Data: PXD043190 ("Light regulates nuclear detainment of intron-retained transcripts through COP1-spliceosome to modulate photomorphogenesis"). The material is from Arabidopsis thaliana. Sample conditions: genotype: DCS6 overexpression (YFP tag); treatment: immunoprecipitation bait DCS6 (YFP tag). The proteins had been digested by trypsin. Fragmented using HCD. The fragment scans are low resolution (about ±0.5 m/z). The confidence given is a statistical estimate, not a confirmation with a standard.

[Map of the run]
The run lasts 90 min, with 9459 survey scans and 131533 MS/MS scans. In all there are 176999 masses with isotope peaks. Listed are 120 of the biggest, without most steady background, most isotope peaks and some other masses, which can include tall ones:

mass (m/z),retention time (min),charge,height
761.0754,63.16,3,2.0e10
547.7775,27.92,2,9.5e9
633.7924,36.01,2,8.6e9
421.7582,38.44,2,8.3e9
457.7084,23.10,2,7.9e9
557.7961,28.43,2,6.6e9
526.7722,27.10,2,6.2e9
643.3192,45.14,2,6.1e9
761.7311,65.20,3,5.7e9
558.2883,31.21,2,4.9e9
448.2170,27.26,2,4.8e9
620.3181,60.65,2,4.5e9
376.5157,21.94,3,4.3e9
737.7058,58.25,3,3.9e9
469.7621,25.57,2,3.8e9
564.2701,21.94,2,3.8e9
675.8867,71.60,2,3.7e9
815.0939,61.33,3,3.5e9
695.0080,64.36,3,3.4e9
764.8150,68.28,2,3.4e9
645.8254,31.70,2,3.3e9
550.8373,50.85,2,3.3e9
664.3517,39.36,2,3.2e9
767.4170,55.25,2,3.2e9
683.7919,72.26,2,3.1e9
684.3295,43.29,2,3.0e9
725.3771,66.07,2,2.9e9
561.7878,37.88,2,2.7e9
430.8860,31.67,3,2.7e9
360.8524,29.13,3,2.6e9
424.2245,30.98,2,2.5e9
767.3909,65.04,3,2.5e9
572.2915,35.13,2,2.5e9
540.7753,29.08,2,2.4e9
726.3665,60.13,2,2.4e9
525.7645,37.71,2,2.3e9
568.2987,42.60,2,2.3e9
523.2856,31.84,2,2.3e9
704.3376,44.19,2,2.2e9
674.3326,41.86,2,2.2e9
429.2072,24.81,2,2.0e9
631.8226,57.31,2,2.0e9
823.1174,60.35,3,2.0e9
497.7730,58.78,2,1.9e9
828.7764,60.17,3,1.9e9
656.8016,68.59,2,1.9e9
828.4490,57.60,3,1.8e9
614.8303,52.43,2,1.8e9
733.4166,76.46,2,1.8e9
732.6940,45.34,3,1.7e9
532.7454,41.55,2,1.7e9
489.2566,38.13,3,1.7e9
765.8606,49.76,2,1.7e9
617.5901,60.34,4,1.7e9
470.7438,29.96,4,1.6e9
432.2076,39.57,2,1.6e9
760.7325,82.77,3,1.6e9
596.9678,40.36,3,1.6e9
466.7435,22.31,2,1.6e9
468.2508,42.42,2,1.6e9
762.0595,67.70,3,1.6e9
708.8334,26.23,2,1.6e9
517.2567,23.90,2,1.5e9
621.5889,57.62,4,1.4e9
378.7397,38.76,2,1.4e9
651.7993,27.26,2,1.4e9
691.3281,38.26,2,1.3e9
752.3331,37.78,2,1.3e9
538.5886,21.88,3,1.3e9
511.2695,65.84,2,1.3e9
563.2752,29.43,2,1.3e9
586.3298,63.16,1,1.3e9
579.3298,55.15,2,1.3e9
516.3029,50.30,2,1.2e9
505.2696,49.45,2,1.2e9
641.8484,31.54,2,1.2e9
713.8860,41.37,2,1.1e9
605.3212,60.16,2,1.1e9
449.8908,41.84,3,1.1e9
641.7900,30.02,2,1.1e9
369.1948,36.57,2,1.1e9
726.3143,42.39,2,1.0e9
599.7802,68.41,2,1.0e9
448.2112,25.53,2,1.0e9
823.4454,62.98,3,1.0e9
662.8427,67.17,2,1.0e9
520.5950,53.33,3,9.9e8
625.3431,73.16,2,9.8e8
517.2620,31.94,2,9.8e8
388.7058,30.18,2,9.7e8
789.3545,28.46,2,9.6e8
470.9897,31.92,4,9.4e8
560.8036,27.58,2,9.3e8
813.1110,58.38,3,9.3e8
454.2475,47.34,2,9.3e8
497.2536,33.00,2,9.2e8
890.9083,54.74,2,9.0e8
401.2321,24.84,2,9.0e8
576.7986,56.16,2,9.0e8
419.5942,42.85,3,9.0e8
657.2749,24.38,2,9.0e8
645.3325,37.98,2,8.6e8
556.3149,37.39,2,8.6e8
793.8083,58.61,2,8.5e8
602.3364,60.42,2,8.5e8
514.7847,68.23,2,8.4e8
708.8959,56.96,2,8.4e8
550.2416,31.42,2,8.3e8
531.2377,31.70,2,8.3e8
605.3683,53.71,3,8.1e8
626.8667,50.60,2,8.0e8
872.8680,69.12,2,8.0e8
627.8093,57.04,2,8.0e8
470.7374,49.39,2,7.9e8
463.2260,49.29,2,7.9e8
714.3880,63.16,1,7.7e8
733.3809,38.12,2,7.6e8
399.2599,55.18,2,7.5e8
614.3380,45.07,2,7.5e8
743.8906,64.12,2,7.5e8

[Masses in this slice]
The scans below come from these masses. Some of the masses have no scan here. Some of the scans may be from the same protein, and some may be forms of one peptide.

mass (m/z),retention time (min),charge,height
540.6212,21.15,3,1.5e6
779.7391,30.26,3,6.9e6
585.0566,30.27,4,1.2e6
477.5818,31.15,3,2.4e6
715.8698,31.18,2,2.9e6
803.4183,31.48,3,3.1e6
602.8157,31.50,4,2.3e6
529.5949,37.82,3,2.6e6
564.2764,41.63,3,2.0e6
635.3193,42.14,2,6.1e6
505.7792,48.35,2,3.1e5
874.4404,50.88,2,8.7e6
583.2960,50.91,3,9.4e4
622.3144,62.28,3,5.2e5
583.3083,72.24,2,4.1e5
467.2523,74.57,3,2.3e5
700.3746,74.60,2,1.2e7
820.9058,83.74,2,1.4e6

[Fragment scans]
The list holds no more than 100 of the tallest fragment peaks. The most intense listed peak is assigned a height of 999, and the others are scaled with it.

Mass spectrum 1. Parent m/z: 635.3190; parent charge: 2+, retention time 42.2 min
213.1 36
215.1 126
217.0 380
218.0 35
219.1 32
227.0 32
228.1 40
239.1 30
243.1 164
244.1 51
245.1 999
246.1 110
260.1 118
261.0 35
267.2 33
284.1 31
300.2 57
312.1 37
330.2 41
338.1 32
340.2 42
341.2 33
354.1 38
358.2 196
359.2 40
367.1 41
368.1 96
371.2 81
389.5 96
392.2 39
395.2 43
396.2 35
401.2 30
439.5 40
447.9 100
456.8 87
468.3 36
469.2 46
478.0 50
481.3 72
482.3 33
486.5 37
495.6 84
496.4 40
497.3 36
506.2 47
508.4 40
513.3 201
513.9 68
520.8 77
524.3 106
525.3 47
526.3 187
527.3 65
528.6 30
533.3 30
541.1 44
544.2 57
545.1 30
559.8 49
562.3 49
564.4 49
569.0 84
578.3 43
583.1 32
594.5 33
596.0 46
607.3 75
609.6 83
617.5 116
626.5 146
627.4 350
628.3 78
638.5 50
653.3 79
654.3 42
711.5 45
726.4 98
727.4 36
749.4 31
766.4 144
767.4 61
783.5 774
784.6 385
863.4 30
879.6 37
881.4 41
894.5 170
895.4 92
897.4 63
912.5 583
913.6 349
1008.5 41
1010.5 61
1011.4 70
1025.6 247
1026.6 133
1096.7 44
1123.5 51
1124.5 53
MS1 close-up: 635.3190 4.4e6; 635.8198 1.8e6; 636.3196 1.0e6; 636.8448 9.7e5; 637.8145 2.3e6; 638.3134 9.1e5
What each peak is: a2 = 217.0 | b2-H2O = 227.0 | y2-NH3 = 243.1 | b2 = 245.1 | y2 = 260.1 | a3 = 330.2 | b3-H2O = 340.2 | b3 = 358.2 | b3 iso1 = 359.2 | y3-H2O = 371.2 | y8-H2O^2 = 447.9 | y8^2 = 456.8 | b4-H2O = 469.2 | y4-H2O = 508.4 | y9^2 = 513.3 | y4 = 526.3 | y4 iso1 = 527.3 | b5 = 544.2 | y10-H2O^2 = 569.0 | prec-H2O^2 = 626.5 | y5 = 627.4 | y5 iso1 = 628.3 | y6 = 726.4 | y6 iso1 = 727.4 | y7-NH3 = 766.4 | y7-NH3 iso1 = 767.4 | y7 = 783.5 | y7 iso1 = 784.6 | b8-H2O = 863.4 | b8 = 881.4 | y8-H2O = 894.5 | y8 = 912.5 | y8 iso1 = 913.6 | y9-NH3 = 1008.5 | b9 = 1010.5 | y9 = 1025.6 | y9 iso1 = 1026.6 | b10 = 1123.5
Candidates, best first:
1. DELEGVTHELK (prob. 0.99)
From: MAR-binding filament-like protein 1 (MFP1, Q9LW85)

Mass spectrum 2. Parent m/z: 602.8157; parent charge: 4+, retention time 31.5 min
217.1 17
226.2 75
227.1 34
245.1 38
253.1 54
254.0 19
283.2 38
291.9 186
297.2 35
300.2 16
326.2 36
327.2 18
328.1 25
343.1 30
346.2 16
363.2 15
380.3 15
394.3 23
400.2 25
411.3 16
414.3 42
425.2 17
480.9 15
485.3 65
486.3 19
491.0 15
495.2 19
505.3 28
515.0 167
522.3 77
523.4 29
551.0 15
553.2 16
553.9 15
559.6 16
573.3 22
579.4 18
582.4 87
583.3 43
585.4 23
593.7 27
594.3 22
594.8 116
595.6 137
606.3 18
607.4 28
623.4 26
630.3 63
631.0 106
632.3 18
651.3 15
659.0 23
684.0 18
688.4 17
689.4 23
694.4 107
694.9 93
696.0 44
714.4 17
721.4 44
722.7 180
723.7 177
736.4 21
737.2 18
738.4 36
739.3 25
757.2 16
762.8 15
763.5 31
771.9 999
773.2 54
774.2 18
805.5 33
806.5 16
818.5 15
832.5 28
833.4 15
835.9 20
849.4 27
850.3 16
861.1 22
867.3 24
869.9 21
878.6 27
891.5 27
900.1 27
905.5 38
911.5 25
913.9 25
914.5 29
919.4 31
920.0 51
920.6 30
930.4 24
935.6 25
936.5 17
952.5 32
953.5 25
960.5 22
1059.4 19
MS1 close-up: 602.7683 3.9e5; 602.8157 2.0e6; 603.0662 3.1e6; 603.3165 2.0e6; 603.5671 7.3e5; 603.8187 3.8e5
What each peak is: b2 = 245.1 | y6^2 = 291.9 | b3-H2O = 328.1 | y3 = 343.1 | y4 = 414.3 | y5 = 485.3 | y5 iso1 = 486.3 | y17^3 = 515.0 | y6 = 582.4 | y6 iso1 = 583.3 | y13^2 = 594.8 | y15^2 = 694.4 | b7-H2O = 721.4 | y17^2 = 771.9 | b8 = 867.3 | b18^2 = 878.6 | y11 = 935.6 | y11 iso1 = 936.5
Candidates, best first:
1. EDTPKPAQPGQAPRPAGGAPAAPRA (prob. 0.99)
From: Small ribosomal subunit protein eS26x (RPS26C, Q9LYK9)

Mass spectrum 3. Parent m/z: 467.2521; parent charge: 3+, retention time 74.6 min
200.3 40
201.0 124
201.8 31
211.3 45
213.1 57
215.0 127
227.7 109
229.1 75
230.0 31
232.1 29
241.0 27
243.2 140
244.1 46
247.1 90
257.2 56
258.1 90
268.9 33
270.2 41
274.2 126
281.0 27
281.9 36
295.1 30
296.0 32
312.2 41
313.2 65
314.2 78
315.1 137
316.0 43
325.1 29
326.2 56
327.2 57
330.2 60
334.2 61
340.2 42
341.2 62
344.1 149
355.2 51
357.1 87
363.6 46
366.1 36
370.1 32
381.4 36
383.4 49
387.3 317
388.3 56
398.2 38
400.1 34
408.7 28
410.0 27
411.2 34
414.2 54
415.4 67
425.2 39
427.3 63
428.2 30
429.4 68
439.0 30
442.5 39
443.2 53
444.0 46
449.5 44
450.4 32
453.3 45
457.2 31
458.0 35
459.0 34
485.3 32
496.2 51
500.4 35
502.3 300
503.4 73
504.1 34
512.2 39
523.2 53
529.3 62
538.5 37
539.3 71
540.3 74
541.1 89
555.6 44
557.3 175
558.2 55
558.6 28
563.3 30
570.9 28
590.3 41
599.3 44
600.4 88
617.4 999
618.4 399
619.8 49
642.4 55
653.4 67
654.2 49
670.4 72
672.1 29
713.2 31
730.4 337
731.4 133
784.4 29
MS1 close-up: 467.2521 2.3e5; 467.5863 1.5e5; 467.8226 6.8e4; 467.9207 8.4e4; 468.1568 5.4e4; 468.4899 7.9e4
What each peak is: b2 = 243.2 | y2 = 274.2 | b3 = 314.2 | y3 = 387.3 | y3 iso1 = 388.3 | y4 = 502.3 | y4 iso1 = 503.4 | b5 = 557.3 | b5 iso1 = 558.2 | y5-NH3 = 600.4 | y5 = 617.4 | y5 iso1 = 618.4 | b6 = 670.4 | y6 = 730.4 | y6 iso1 = 731.4
Candidates, best first:
1. LEAENILDDLVR (prob. 0.99)
From: Plasma membrane fusion protein (At5g42765, F4K329)

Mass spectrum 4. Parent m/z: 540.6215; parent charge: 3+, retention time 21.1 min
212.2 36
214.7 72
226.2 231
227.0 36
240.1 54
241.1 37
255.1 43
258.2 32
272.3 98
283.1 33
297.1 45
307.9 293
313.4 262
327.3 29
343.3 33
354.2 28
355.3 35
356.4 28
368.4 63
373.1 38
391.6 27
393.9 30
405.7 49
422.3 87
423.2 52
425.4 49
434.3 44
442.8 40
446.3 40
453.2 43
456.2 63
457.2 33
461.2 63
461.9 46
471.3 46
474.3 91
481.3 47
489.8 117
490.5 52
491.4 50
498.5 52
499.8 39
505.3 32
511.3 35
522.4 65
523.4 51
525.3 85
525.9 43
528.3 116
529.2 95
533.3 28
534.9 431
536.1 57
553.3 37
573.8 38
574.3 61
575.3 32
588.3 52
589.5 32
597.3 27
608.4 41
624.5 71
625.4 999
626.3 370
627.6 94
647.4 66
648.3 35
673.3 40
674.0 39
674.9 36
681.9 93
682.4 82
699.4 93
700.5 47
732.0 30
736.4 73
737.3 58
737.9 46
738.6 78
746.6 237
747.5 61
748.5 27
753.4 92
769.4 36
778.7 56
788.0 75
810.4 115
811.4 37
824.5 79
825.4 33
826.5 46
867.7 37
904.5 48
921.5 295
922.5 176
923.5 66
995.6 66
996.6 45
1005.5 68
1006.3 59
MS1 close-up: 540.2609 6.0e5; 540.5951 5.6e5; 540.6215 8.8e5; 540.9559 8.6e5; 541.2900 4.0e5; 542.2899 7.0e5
What each peak is: b2 = 258.2 | y2 = 272.3 | y6^2 = 313.4 | y3 = 343.3 | b3 = 373.1 | b4-H2O = 456.2 | y4 = 471.3 | b4 = 474.3 | y10^2 = 525.3 | y5 = 528.3 | prec-H2O^3 = 534.9 | b5-H2O = 553.3 | y6 = 625.4 | y6 iso1 = 626.3 | y13^2 = 681.9 | b6 = 699.4 | b6 iso1 = 700.5 | y14^2 = 746.6 | y7 = 753.4 | y8 = 824.5 | y8 iso1 = 825.4 | y9 = 921.5 | y9 iso1 = 922.5 | b9 = 995.6 | b9 iso1 = 996.6
Candidates, best first:
1. KEDTPKPAQPGQAPR (prob. 0.99)
From: Small ribosomal subunit protein eS26x (RPS26C, Q9LYK9)

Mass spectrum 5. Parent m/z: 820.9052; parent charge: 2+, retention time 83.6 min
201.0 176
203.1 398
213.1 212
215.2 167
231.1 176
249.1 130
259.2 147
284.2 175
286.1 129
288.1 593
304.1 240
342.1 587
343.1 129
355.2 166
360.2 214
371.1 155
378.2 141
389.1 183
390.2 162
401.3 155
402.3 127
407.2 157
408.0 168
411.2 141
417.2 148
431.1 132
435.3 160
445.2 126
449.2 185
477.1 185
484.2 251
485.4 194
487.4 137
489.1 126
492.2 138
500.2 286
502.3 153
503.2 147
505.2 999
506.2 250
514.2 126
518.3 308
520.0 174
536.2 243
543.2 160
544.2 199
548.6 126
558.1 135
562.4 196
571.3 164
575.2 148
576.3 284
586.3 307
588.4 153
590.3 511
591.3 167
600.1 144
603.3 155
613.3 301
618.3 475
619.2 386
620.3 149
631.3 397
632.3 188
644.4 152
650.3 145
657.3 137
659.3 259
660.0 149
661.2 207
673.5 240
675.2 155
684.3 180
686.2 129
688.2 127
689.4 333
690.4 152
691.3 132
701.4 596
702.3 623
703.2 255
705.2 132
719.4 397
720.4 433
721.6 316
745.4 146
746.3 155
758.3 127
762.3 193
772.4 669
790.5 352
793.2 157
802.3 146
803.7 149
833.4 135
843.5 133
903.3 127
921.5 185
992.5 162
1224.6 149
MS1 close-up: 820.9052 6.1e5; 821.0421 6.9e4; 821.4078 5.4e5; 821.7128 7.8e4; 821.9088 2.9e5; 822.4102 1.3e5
What each peak is: y2 = 203.1 | y3-H2O = 286.1 | b3 = 288.1 | y3 = 304.1 | a4 = 407.2 | y4 or b4-H2O = 417.2 | b4 = 435.3 | b5-H2O = 518.3 | b5 = 536.2 | b6-H2O = 631.3 | b6-H2O iso1 = 632.3 | b7-H2O = 702.3 | b7-H2O iso1 = 703.2 | b7 = 720.4 | y8 = 921.5 | y9 = 992.5 | b11 = 1224.6
Candidates, best first:
1. SAEFTLAPDEYITAL (prob. 0.99)
From: Jacalin-related lectin 34 (JAL34, O04310)

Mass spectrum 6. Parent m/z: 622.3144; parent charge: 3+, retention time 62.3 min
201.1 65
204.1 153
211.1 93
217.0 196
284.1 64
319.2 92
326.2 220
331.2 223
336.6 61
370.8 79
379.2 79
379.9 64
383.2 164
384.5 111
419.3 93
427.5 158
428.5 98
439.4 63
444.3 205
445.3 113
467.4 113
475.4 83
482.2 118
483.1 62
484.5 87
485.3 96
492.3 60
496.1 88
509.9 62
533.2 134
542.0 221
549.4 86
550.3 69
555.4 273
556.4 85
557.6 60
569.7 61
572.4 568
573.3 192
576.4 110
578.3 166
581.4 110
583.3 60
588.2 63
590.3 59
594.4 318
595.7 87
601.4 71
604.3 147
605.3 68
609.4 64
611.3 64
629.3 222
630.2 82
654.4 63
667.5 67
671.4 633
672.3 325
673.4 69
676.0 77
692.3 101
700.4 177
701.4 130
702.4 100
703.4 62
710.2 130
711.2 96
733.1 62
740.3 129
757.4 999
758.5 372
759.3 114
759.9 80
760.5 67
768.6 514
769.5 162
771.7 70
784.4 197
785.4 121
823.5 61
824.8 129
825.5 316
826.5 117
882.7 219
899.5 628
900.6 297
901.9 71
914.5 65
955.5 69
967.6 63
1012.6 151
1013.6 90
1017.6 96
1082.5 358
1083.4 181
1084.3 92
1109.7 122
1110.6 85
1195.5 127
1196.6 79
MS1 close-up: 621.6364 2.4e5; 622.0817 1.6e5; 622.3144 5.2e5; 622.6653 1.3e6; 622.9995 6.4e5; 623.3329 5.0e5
What each peak is: y2 = 204.1 | b2 = 217.0 | y3 = 319.2 | b4-H2O = 383.2 | y4 = 482.2 | b10^2 = 578.3 | y5 = 581.4 | b6-H2O = 654.4 | b12^2 or y6-H2O = 692.3 | y6 = 710.2 | y12^2 = 733.1 | a7 = 757.4 | y13^2 = 768.6 | y7 = 823.5 | y14^2 = 824.8 | y15^2 = 882.7 | b8 = 914.5
Candidates, best first:
1. TDIADRLEQLEVYDGK (prob. 0.99)
From: Regulator of chromosome condensation (RCC1) family protein (At1g19880, F4HQZ1)

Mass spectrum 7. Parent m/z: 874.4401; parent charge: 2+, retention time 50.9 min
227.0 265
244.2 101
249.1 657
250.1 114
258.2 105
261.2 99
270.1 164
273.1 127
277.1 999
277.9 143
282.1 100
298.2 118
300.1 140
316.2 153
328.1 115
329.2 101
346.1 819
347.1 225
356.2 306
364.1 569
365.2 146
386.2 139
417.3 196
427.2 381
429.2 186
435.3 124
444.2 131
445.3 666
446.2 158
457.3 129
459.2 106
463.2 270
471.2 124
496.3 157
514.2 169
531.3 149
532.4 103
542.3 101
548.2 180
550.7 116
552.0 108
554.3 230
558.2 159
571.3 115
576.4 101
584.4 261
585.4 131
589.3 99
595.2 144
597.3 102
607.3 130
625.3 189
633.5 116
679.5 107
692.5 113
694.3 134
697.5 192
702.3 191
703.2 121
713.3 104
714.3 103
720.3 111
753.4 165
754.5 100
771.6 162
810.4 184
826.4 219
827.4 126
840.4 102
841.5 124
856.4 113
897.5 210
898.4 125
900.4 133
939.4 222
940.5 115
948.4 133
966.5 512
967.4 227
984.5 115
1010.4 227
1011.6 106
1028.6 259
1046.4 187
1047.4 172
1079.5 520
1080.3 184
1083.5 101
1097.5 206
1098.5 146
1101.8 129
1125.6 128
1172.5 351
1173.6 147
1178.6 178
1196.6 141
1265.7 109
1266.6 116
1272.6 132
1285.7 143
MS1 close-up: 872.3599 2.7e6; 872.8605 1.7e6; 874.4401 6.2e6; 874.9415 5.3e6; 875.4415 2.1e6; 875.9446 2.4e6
What each peak is: a2 = 249.1 | b2 = 277.1 | b3-H2O = 346.1 | b3 = 364.1 | b3 iso1 = 365.2 | b4-H2O = 445.3 | b4-H2O iso1 = 446.2 | b4 = 463.2 | b5-H2O or y11^2 = 558.2 | b5 = 576.4 | y7 or b7-H2O = 702.3 | b7 = 720.3 | y9 = 900.4 | y10-H2O = 1010.4 | y10-H2O iso1 = 1011.6 | y10 or b10-H2O = 1028.6 | b10 = 1046.4 | y11-H2O = 1097.5 | b11-H2O = 1125.6 | y12 = 1172.5 | y12 iso1 = 1173.6 | b12 = 1272.6 | y13 = 1285.7
Candidates, best first:
1. FESVLGSKPTPEEASVA (prob. 0.99)
From: Protein MET1, chloroplastic (MET1, Q94BS2)

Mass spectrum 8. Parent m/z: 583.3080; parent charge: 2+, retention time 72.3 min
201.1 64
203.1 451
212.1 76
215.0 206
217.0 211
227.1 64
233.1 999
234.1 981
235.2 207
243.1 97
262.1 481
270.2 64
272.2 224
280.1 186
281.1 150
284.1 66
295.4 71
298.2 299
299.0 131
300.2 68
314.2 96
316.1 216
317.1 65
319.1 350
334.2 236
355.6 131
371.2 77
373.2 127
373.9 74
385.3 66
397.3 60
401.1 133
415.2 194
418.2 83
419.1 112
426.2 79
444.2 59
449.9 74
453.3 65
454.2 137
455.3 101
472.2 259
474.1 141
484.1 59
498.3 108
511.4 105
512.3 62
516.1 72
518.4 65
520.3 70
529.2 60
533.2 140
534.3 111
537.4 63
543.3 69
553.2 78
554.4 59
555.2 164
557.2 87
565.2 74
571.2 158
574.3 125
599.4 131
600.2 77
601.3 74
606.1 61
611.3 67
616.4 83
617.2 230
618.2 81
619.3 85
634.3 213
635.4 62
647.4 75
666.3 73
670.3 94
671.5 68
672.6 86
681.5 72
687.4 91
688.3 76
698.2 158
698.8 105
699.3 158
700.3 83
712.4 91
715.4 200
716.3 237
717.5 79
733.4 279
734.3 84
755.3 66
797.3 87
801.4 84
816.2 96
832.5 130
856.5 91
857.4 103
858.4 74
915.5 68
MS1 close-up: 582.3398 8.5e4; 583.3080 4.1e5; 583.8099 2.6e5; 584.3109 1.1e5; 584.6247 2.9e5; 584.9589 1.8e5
What each peak is: y2 = 233.1 | b2 = 262.1 | b3 = 319.1 | y3 = 334.2 | b4-NH3 = 401.1 | y4-H2O = 415.2 | b4 = 418.2 | b5-NH3 = 516.1 | b5 = 533.2 | prec-H2O^2 = 574.3 | b6-NH3 = 617.2 | b6-NH3 iso1 = 618.2 | b6 = 634.3 | b6 iso1 = 635.4 | b7-H2O = 715.4 | b7-NH3 = 716.3 | b7-NH3 iso1 = 717.5 | b7 = 733.4 | b7 iso1 = 734.3 | b8 = 832.5 | b9-H2O = 915.5
Candidates, best first:
1. NFGVDTVVTTL (prob. 0.99)
From: Jacalin-related lectin 34 (JAL34, O04310)

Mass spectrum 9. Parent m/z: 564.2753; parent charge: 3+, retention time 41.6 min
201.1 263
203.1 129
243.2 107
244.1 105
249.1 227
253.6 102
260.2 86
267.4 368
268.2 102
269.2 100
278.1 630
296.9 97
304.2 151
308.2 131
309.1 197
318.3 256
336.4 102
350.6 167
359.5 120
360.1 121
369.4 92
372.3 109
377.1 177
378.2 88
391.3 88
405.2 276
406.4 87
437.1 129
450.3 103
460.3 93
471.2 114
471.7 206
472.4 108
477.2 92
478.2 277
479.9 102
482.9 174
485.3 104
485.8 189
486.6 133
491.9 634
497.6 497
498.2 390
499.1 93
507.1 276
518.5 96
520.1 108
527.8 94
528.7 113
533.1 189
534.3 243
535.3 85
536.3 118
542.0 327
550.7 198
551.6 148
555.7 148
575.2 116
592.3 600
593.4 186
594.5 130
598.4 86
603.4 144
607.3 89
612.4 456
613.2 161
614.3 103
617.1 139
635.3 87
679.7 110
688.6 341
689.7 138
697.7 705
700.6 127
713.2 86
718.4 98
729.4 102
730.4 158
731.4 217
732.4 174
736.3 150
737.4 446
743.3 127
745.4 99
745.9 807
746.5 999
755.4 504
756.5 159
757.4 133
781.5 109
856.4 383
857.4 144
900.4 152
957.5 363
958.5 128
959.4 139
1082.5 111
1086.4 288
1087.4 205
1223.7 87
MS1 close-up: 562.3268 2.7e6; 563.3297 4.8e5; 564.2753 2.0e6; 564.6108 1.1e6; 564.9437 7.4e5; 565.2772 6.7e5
What each peak is: nothing assigned
Candidates, best first: none found

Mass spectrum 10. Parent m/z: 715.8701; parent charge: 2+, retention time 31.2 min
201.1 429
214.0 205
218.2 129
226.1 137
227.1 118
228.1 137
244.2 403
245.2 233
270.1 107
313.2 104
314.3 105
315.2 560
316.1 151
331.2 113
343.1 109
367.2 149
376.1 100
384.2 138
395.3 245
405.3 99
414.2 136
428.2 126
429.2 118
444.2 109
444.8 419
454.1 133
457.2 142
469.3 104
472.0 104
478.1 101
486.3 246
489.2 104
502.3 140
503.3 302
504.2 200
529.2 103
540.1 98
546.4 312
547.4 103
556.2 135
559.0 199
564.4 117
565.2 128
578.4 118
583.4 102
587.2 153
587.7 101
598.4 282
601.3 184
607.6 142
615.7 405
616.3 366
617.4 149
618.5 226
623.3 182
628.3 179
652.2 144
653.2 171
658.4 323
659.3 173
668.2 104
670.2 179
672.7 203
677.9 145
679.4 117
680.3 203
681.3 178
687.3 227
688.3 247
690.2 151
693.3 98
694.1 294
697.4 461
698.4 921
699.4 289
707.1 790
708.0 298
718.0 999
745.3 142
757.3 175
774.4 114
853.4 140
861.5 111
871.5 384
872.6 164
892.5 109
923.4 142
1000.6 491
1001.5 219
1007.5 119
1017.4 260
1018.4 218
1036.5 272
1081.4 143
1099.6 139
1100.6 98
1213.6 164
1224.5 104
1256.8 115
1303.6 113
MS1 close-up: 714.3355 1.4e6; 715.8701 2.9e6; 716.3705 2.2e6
What each peak is: b2 = 201.1 | y2-H2O = 313.2 | b3 = 315.2 | y2 = 331.2 | b4 = 414.2 | y7^2 = 444.8 | y4 = 546.4 | y4 iso1 = 547.4 | y10^2 = 615.7 | prec-H2O^2 = 707.1 | y6 = 774.4 | y8 = 1017.4 | b11 = 1256.8
Candidates, best first:
1. SINVENVETNRR (prob. 0.99)
From: Fructose-bisphosphate aldolase 8, cytosolic (FBA8, Q9LF98)

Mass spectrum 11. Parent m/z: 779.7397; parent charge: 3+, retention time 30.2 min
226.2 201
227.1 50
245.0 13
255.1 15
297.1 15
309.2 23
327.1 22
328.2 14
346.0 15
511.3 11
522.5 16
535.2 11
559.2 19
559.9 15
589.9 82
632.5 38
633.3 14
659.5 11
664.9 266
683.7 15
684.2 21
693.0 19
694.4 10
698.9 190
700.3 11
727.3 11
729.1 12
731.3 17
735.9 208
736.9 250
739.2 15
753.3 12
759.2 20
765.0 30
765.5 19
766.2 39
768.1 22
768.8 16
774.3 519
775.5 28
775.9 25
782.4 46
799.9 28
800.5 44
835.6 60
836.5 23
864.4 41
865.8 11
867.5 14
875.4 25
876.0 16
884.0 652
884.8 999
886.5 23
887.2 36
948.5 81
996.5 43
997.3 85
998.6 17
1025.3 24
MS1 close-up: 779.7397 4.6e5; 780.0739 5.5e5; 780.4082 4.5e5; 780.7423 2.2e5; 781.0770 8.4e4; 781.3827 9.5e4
What each peak is: y19^3 = 589.9 | y20^3 = 632.5 | y21^3 = 664.9 | y16^2 = 735.9 | y23^3 = 736.9 | y17^2 = 799.9 | y18^2 = 835.6 | y10 = 864.4 | y19^2 = 884.0 | y20^2 = 948.5 | y21^2 = 996.5
Candidates, best first:
1. EDTPKPAQPGQAPRPAGGAPAAPR (prob. 0.90)
From: Small ribosomal subunit protein eS26x (RPS26C, Q9LYK9)

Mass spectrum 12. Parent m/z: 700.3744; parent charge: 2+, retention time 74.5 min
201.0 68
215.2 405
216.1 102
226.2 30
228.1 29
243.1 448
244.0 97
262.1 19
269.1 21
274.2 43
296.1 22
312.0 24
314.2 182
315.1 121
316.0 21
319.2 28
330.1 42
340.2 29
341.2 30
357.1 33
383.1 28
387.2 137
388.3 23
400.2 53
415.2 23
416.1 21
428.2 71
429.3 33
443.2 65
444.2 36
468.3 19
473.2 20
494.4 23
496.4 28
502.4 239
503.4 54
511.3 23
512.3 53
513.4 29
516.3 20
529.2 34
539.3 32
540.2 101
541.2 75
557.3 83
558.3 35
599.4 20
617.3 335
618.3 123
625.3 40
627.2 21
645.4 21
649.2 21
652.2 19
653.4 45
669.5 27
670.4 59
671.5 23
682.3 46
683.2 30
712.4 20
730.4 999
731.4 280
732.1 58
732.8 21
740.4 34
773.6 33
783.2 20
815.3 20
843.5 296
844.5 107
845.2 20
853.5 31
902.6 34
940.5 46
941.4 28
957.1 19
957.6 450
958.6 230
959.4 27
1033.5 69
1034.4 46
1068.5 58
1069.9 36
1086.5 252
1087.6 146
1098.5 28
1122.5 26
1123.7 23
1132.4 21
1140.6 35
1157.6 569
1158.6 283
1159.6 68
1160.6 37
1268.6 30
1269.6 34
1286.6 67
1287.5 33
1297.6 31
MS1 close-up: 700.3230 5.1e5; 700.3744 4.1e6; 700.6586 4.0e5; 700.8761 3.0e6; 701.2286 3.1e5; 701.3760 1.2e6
Same neutral mass as scan 3, in a different charge state and at about the same time. The peaks in common include that scan's b3, b5, b6, y2, y3, y4, y5 and y6.
What each peak is: a2 = 215.2 | b2 = 243.1 | y2 = 274.2 | b3 = 314.2 | y3 = 387.2 | y3 iso1 = 388.3 | a4 = 415.2 | b4 = 443.2 | y4 = 502.4 | y4 iso1 = 503.4 | a5 = 529.2 | b5-H2O = 539.3 | b5-NH3 = 540.2 | b5 = 557.3 | b5 iso1 = 558.3 | y5-H2O = 599.4 | y5 = 617.3 | y5 iso1 = 618.3 | b6-H2O = 652.2 | b6-NH3 = 653.4 | b6 = 670.4 | b6 iso1 = 671.5 | y6-H2O = 712.4 | y6 = 730.4 | y6 iso1 = 731.4 | y7 = 843.5 | y7 iso1 = 844.5 | y8-NH3 = 940.5 | y8-NH3 iso1 = 941.4 | y8 = 957.6 | y8 iso1 = 958.6 | y9-H2O = 1068.5 | y9 = 1086.5 | y9 iso1 = 1087.6 | a10 = 1098.5 | y10-NH3 = 1140.6 | y10 = 1157.6 | y10 iso1 = 1158.6 | y11-NH3 = 1269.6 | y11 = 1286.6 | y11 iso1 = 1287.5
Candidates, best first:
1. LEAENILDDLVR (prob. 0.99)
From: Plasma membrane fusion protein (At5g42765, F4K329)

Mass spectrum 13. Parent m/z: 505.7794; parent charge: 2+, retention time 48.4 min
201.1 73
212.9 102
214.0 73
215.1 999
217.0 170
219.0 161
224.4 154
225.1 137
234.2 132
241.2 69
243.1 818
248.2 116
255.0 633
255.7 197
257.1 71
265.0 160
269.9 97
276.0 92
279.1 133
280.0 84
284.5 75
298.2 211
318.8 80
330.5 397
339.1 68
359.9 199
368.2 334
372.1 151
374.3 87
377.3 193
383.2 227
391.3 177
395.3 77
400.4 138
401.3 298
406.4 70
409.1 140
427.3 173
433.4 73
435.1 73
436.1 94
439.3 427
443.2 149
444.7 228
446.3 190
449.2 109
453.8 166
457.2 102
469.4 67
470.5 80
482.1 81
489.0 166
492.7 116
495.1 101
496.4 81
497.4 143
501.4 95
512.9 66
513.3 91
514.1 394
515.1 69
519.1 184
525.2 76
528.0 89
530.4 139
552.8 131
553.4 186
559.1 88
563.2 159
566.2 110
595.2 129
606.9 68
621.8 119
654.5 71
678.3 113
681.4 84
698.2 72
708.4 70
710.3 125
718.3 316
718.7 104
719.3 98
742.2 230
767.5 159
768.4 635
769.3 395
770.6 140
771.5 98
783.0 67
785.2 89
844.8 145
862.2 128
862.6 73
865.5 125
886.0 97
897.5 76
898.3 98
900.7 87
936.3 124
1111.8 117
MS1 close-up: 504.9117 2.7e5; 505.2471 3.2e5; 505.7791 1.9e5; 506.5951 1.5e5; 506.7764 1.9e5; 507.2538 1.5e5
What each peak is: a2 = 215.1 | b2-H2O = 225.1 | b2 = 243.1 | y2 = 255.0 | y3 = 368.2 | y4 = 439.3 | y6 = 681.4 | y7 = 768.4 | y7 iso1 = 769.3 | y8 = 897.5
Candidates, best first:
1. LESELAIVH (prob. 0.99)
From: MAR-binding filament-like protein 1 (MFP1, Q9LW85)

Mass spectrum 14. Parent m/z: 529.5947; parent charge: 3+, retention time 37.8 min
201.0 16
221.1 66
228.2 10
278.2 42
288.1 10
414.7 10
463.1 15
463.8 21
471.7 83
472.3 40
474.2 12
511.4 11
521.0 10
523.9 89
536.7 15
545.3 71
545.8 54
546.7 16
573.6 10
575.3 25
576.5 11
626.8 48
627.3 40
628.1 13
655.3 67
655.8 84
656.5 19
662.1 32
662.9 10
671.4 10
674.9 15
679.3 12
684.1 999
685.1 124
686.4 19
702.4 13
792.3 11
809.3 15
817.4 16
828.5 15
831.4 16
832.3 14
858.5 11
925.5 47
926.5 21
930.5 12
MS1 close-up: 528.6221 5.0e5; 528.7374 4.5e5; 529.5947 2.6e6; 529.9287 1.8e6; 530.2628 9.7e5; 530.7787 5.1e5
What each peak is: nothing assigned
Candidates, best first: no confident match

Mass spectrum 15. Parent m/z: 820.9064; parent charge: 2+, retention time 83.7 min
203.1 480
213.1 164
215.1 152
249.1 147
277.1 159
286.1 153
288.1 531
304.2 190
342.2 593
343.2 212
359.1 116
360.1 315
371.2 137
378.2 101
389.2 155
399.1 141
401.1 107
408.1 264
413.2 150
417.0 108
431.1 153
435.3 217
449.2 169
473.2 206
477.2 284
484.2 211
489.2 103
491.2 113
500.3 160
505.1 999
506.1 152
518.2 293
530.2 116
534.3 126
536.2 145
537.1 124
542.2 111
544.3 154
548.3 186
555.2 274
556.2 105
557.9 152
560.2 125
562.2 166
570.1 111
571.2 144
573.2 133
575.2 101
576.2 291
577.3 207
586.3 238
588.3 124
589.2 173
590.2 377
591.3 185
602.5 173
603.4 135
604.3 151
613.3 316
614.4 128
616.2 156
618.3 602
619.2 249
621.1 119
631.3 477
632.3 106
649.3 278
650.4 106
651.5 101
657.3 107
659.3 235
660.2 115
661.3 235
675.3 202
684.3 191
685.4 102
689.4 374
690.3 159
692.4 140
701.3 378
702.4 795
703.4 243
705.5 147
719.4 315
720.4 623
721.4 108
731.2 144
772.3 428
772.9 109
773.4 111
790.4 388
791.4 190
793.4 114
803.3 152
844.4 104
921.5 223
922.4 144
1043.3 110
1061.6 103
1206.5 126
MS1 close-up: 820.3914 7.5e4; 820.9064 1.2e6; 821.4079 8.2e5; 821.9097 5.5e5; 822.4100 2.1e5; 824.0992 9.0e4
Same precursor as scan 5 and at about the same time. The peaks in common include that scan's b3, b4, b5, b7, y2, y3 and y8.
What each peak is: y2 = 203.1 | b3 = 288.1 | y3 = 304.2 | b4-H2O or y4 = 417.0 | b4 = 435.3 | b5-H2O = 518.2 | b5 = 536.2 | b6-H2O = 631.3 | b6-H2O iso1 = 632.3 | b6 = 649.3 | b6 iso1 = 650.4 | b7-H2O = 702.4 | b7-H2O iso1 = 703.4 | b7 = 720.4 | b7 iso1 = 721.4 | y8 = 921.5 | y8 iso1 = 922.4 | y11 or b11-H2O = 1206.5
Candidates, best first:
1. SAEFTLAPDEYITAL (prob. 0.99)
From: Jacalin-related lectin 34 (JAL34, O04310)

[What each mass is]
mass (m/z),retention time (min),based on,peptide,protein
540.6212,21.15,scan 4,KEDTPKPAQPGQAPR,RPS26C
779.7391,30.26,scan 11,EDTPKPAQPGQAPRPAGGAPAAPR,RPS26C
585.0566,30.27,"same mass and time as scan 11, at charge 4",EDTPKPAQPGQAPRPAGGAPAAPR,RPS26C
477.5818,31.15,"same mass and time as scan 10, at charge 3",SINVENVETNRR,FBA8
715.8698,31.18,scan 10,SINVENVETNRR,FBA8
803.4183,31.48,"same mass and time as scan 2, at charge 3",EDTPKPAQPGQAPRPAGGAPAAPRA,RPS26C
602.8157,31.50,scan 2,EDTPKPAQPGQAPRPAGGAPAAPRA,RPS26C
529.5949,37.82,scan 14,not assigned,-
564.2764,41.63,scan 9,not assigned,-
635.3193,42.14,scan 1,DELEGVTHELK,MFP1
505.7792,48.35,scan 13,LESELAIVH,MFP1
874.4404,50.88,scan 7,FESVLGSKPTPEEASVA,MET1
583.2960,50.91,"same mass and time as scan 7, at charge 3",FESVLGSKPTPEEASVA,MET1
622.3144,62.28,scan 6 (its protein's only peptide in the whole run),TDIADRLEQLEVYDGK,Regulator of chromosome condensation (RCC1) family protein (F4HQZ1) (rests on one peptide)
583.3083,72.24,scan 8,NFGVDTVVTTL,JAL34
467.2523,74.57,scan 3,LEAENILDDLVR,Plasma membrane fusion protein (F4K329)
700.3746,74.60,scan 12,LEAENILDDLVR,Plasma membrane fusion protein (F4K329)
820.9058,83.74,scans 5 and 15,SAEFTLAPDEYITAL,JAL34

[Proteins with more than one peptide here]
- Scans 1 and 13: 2 peptides of MAR-binding filament-like protein 1 (MFP1, Q9LW85). These scans cover residues 474-482 and 522-532 of its 726 residues.
- Scans 2, 4 and 11: 3 peptides of Small ribosomal subunit protein eS26x (RPS26C, Q9LYK9). These scans cover residues 105-130 of its 130 residues.
- Scans 5, 8 and 15: 2 peptides of Jacalin-related lectin 34 (JAL34, O04310). These scans cover residues 47-61 and 488-498 of its 705 residues.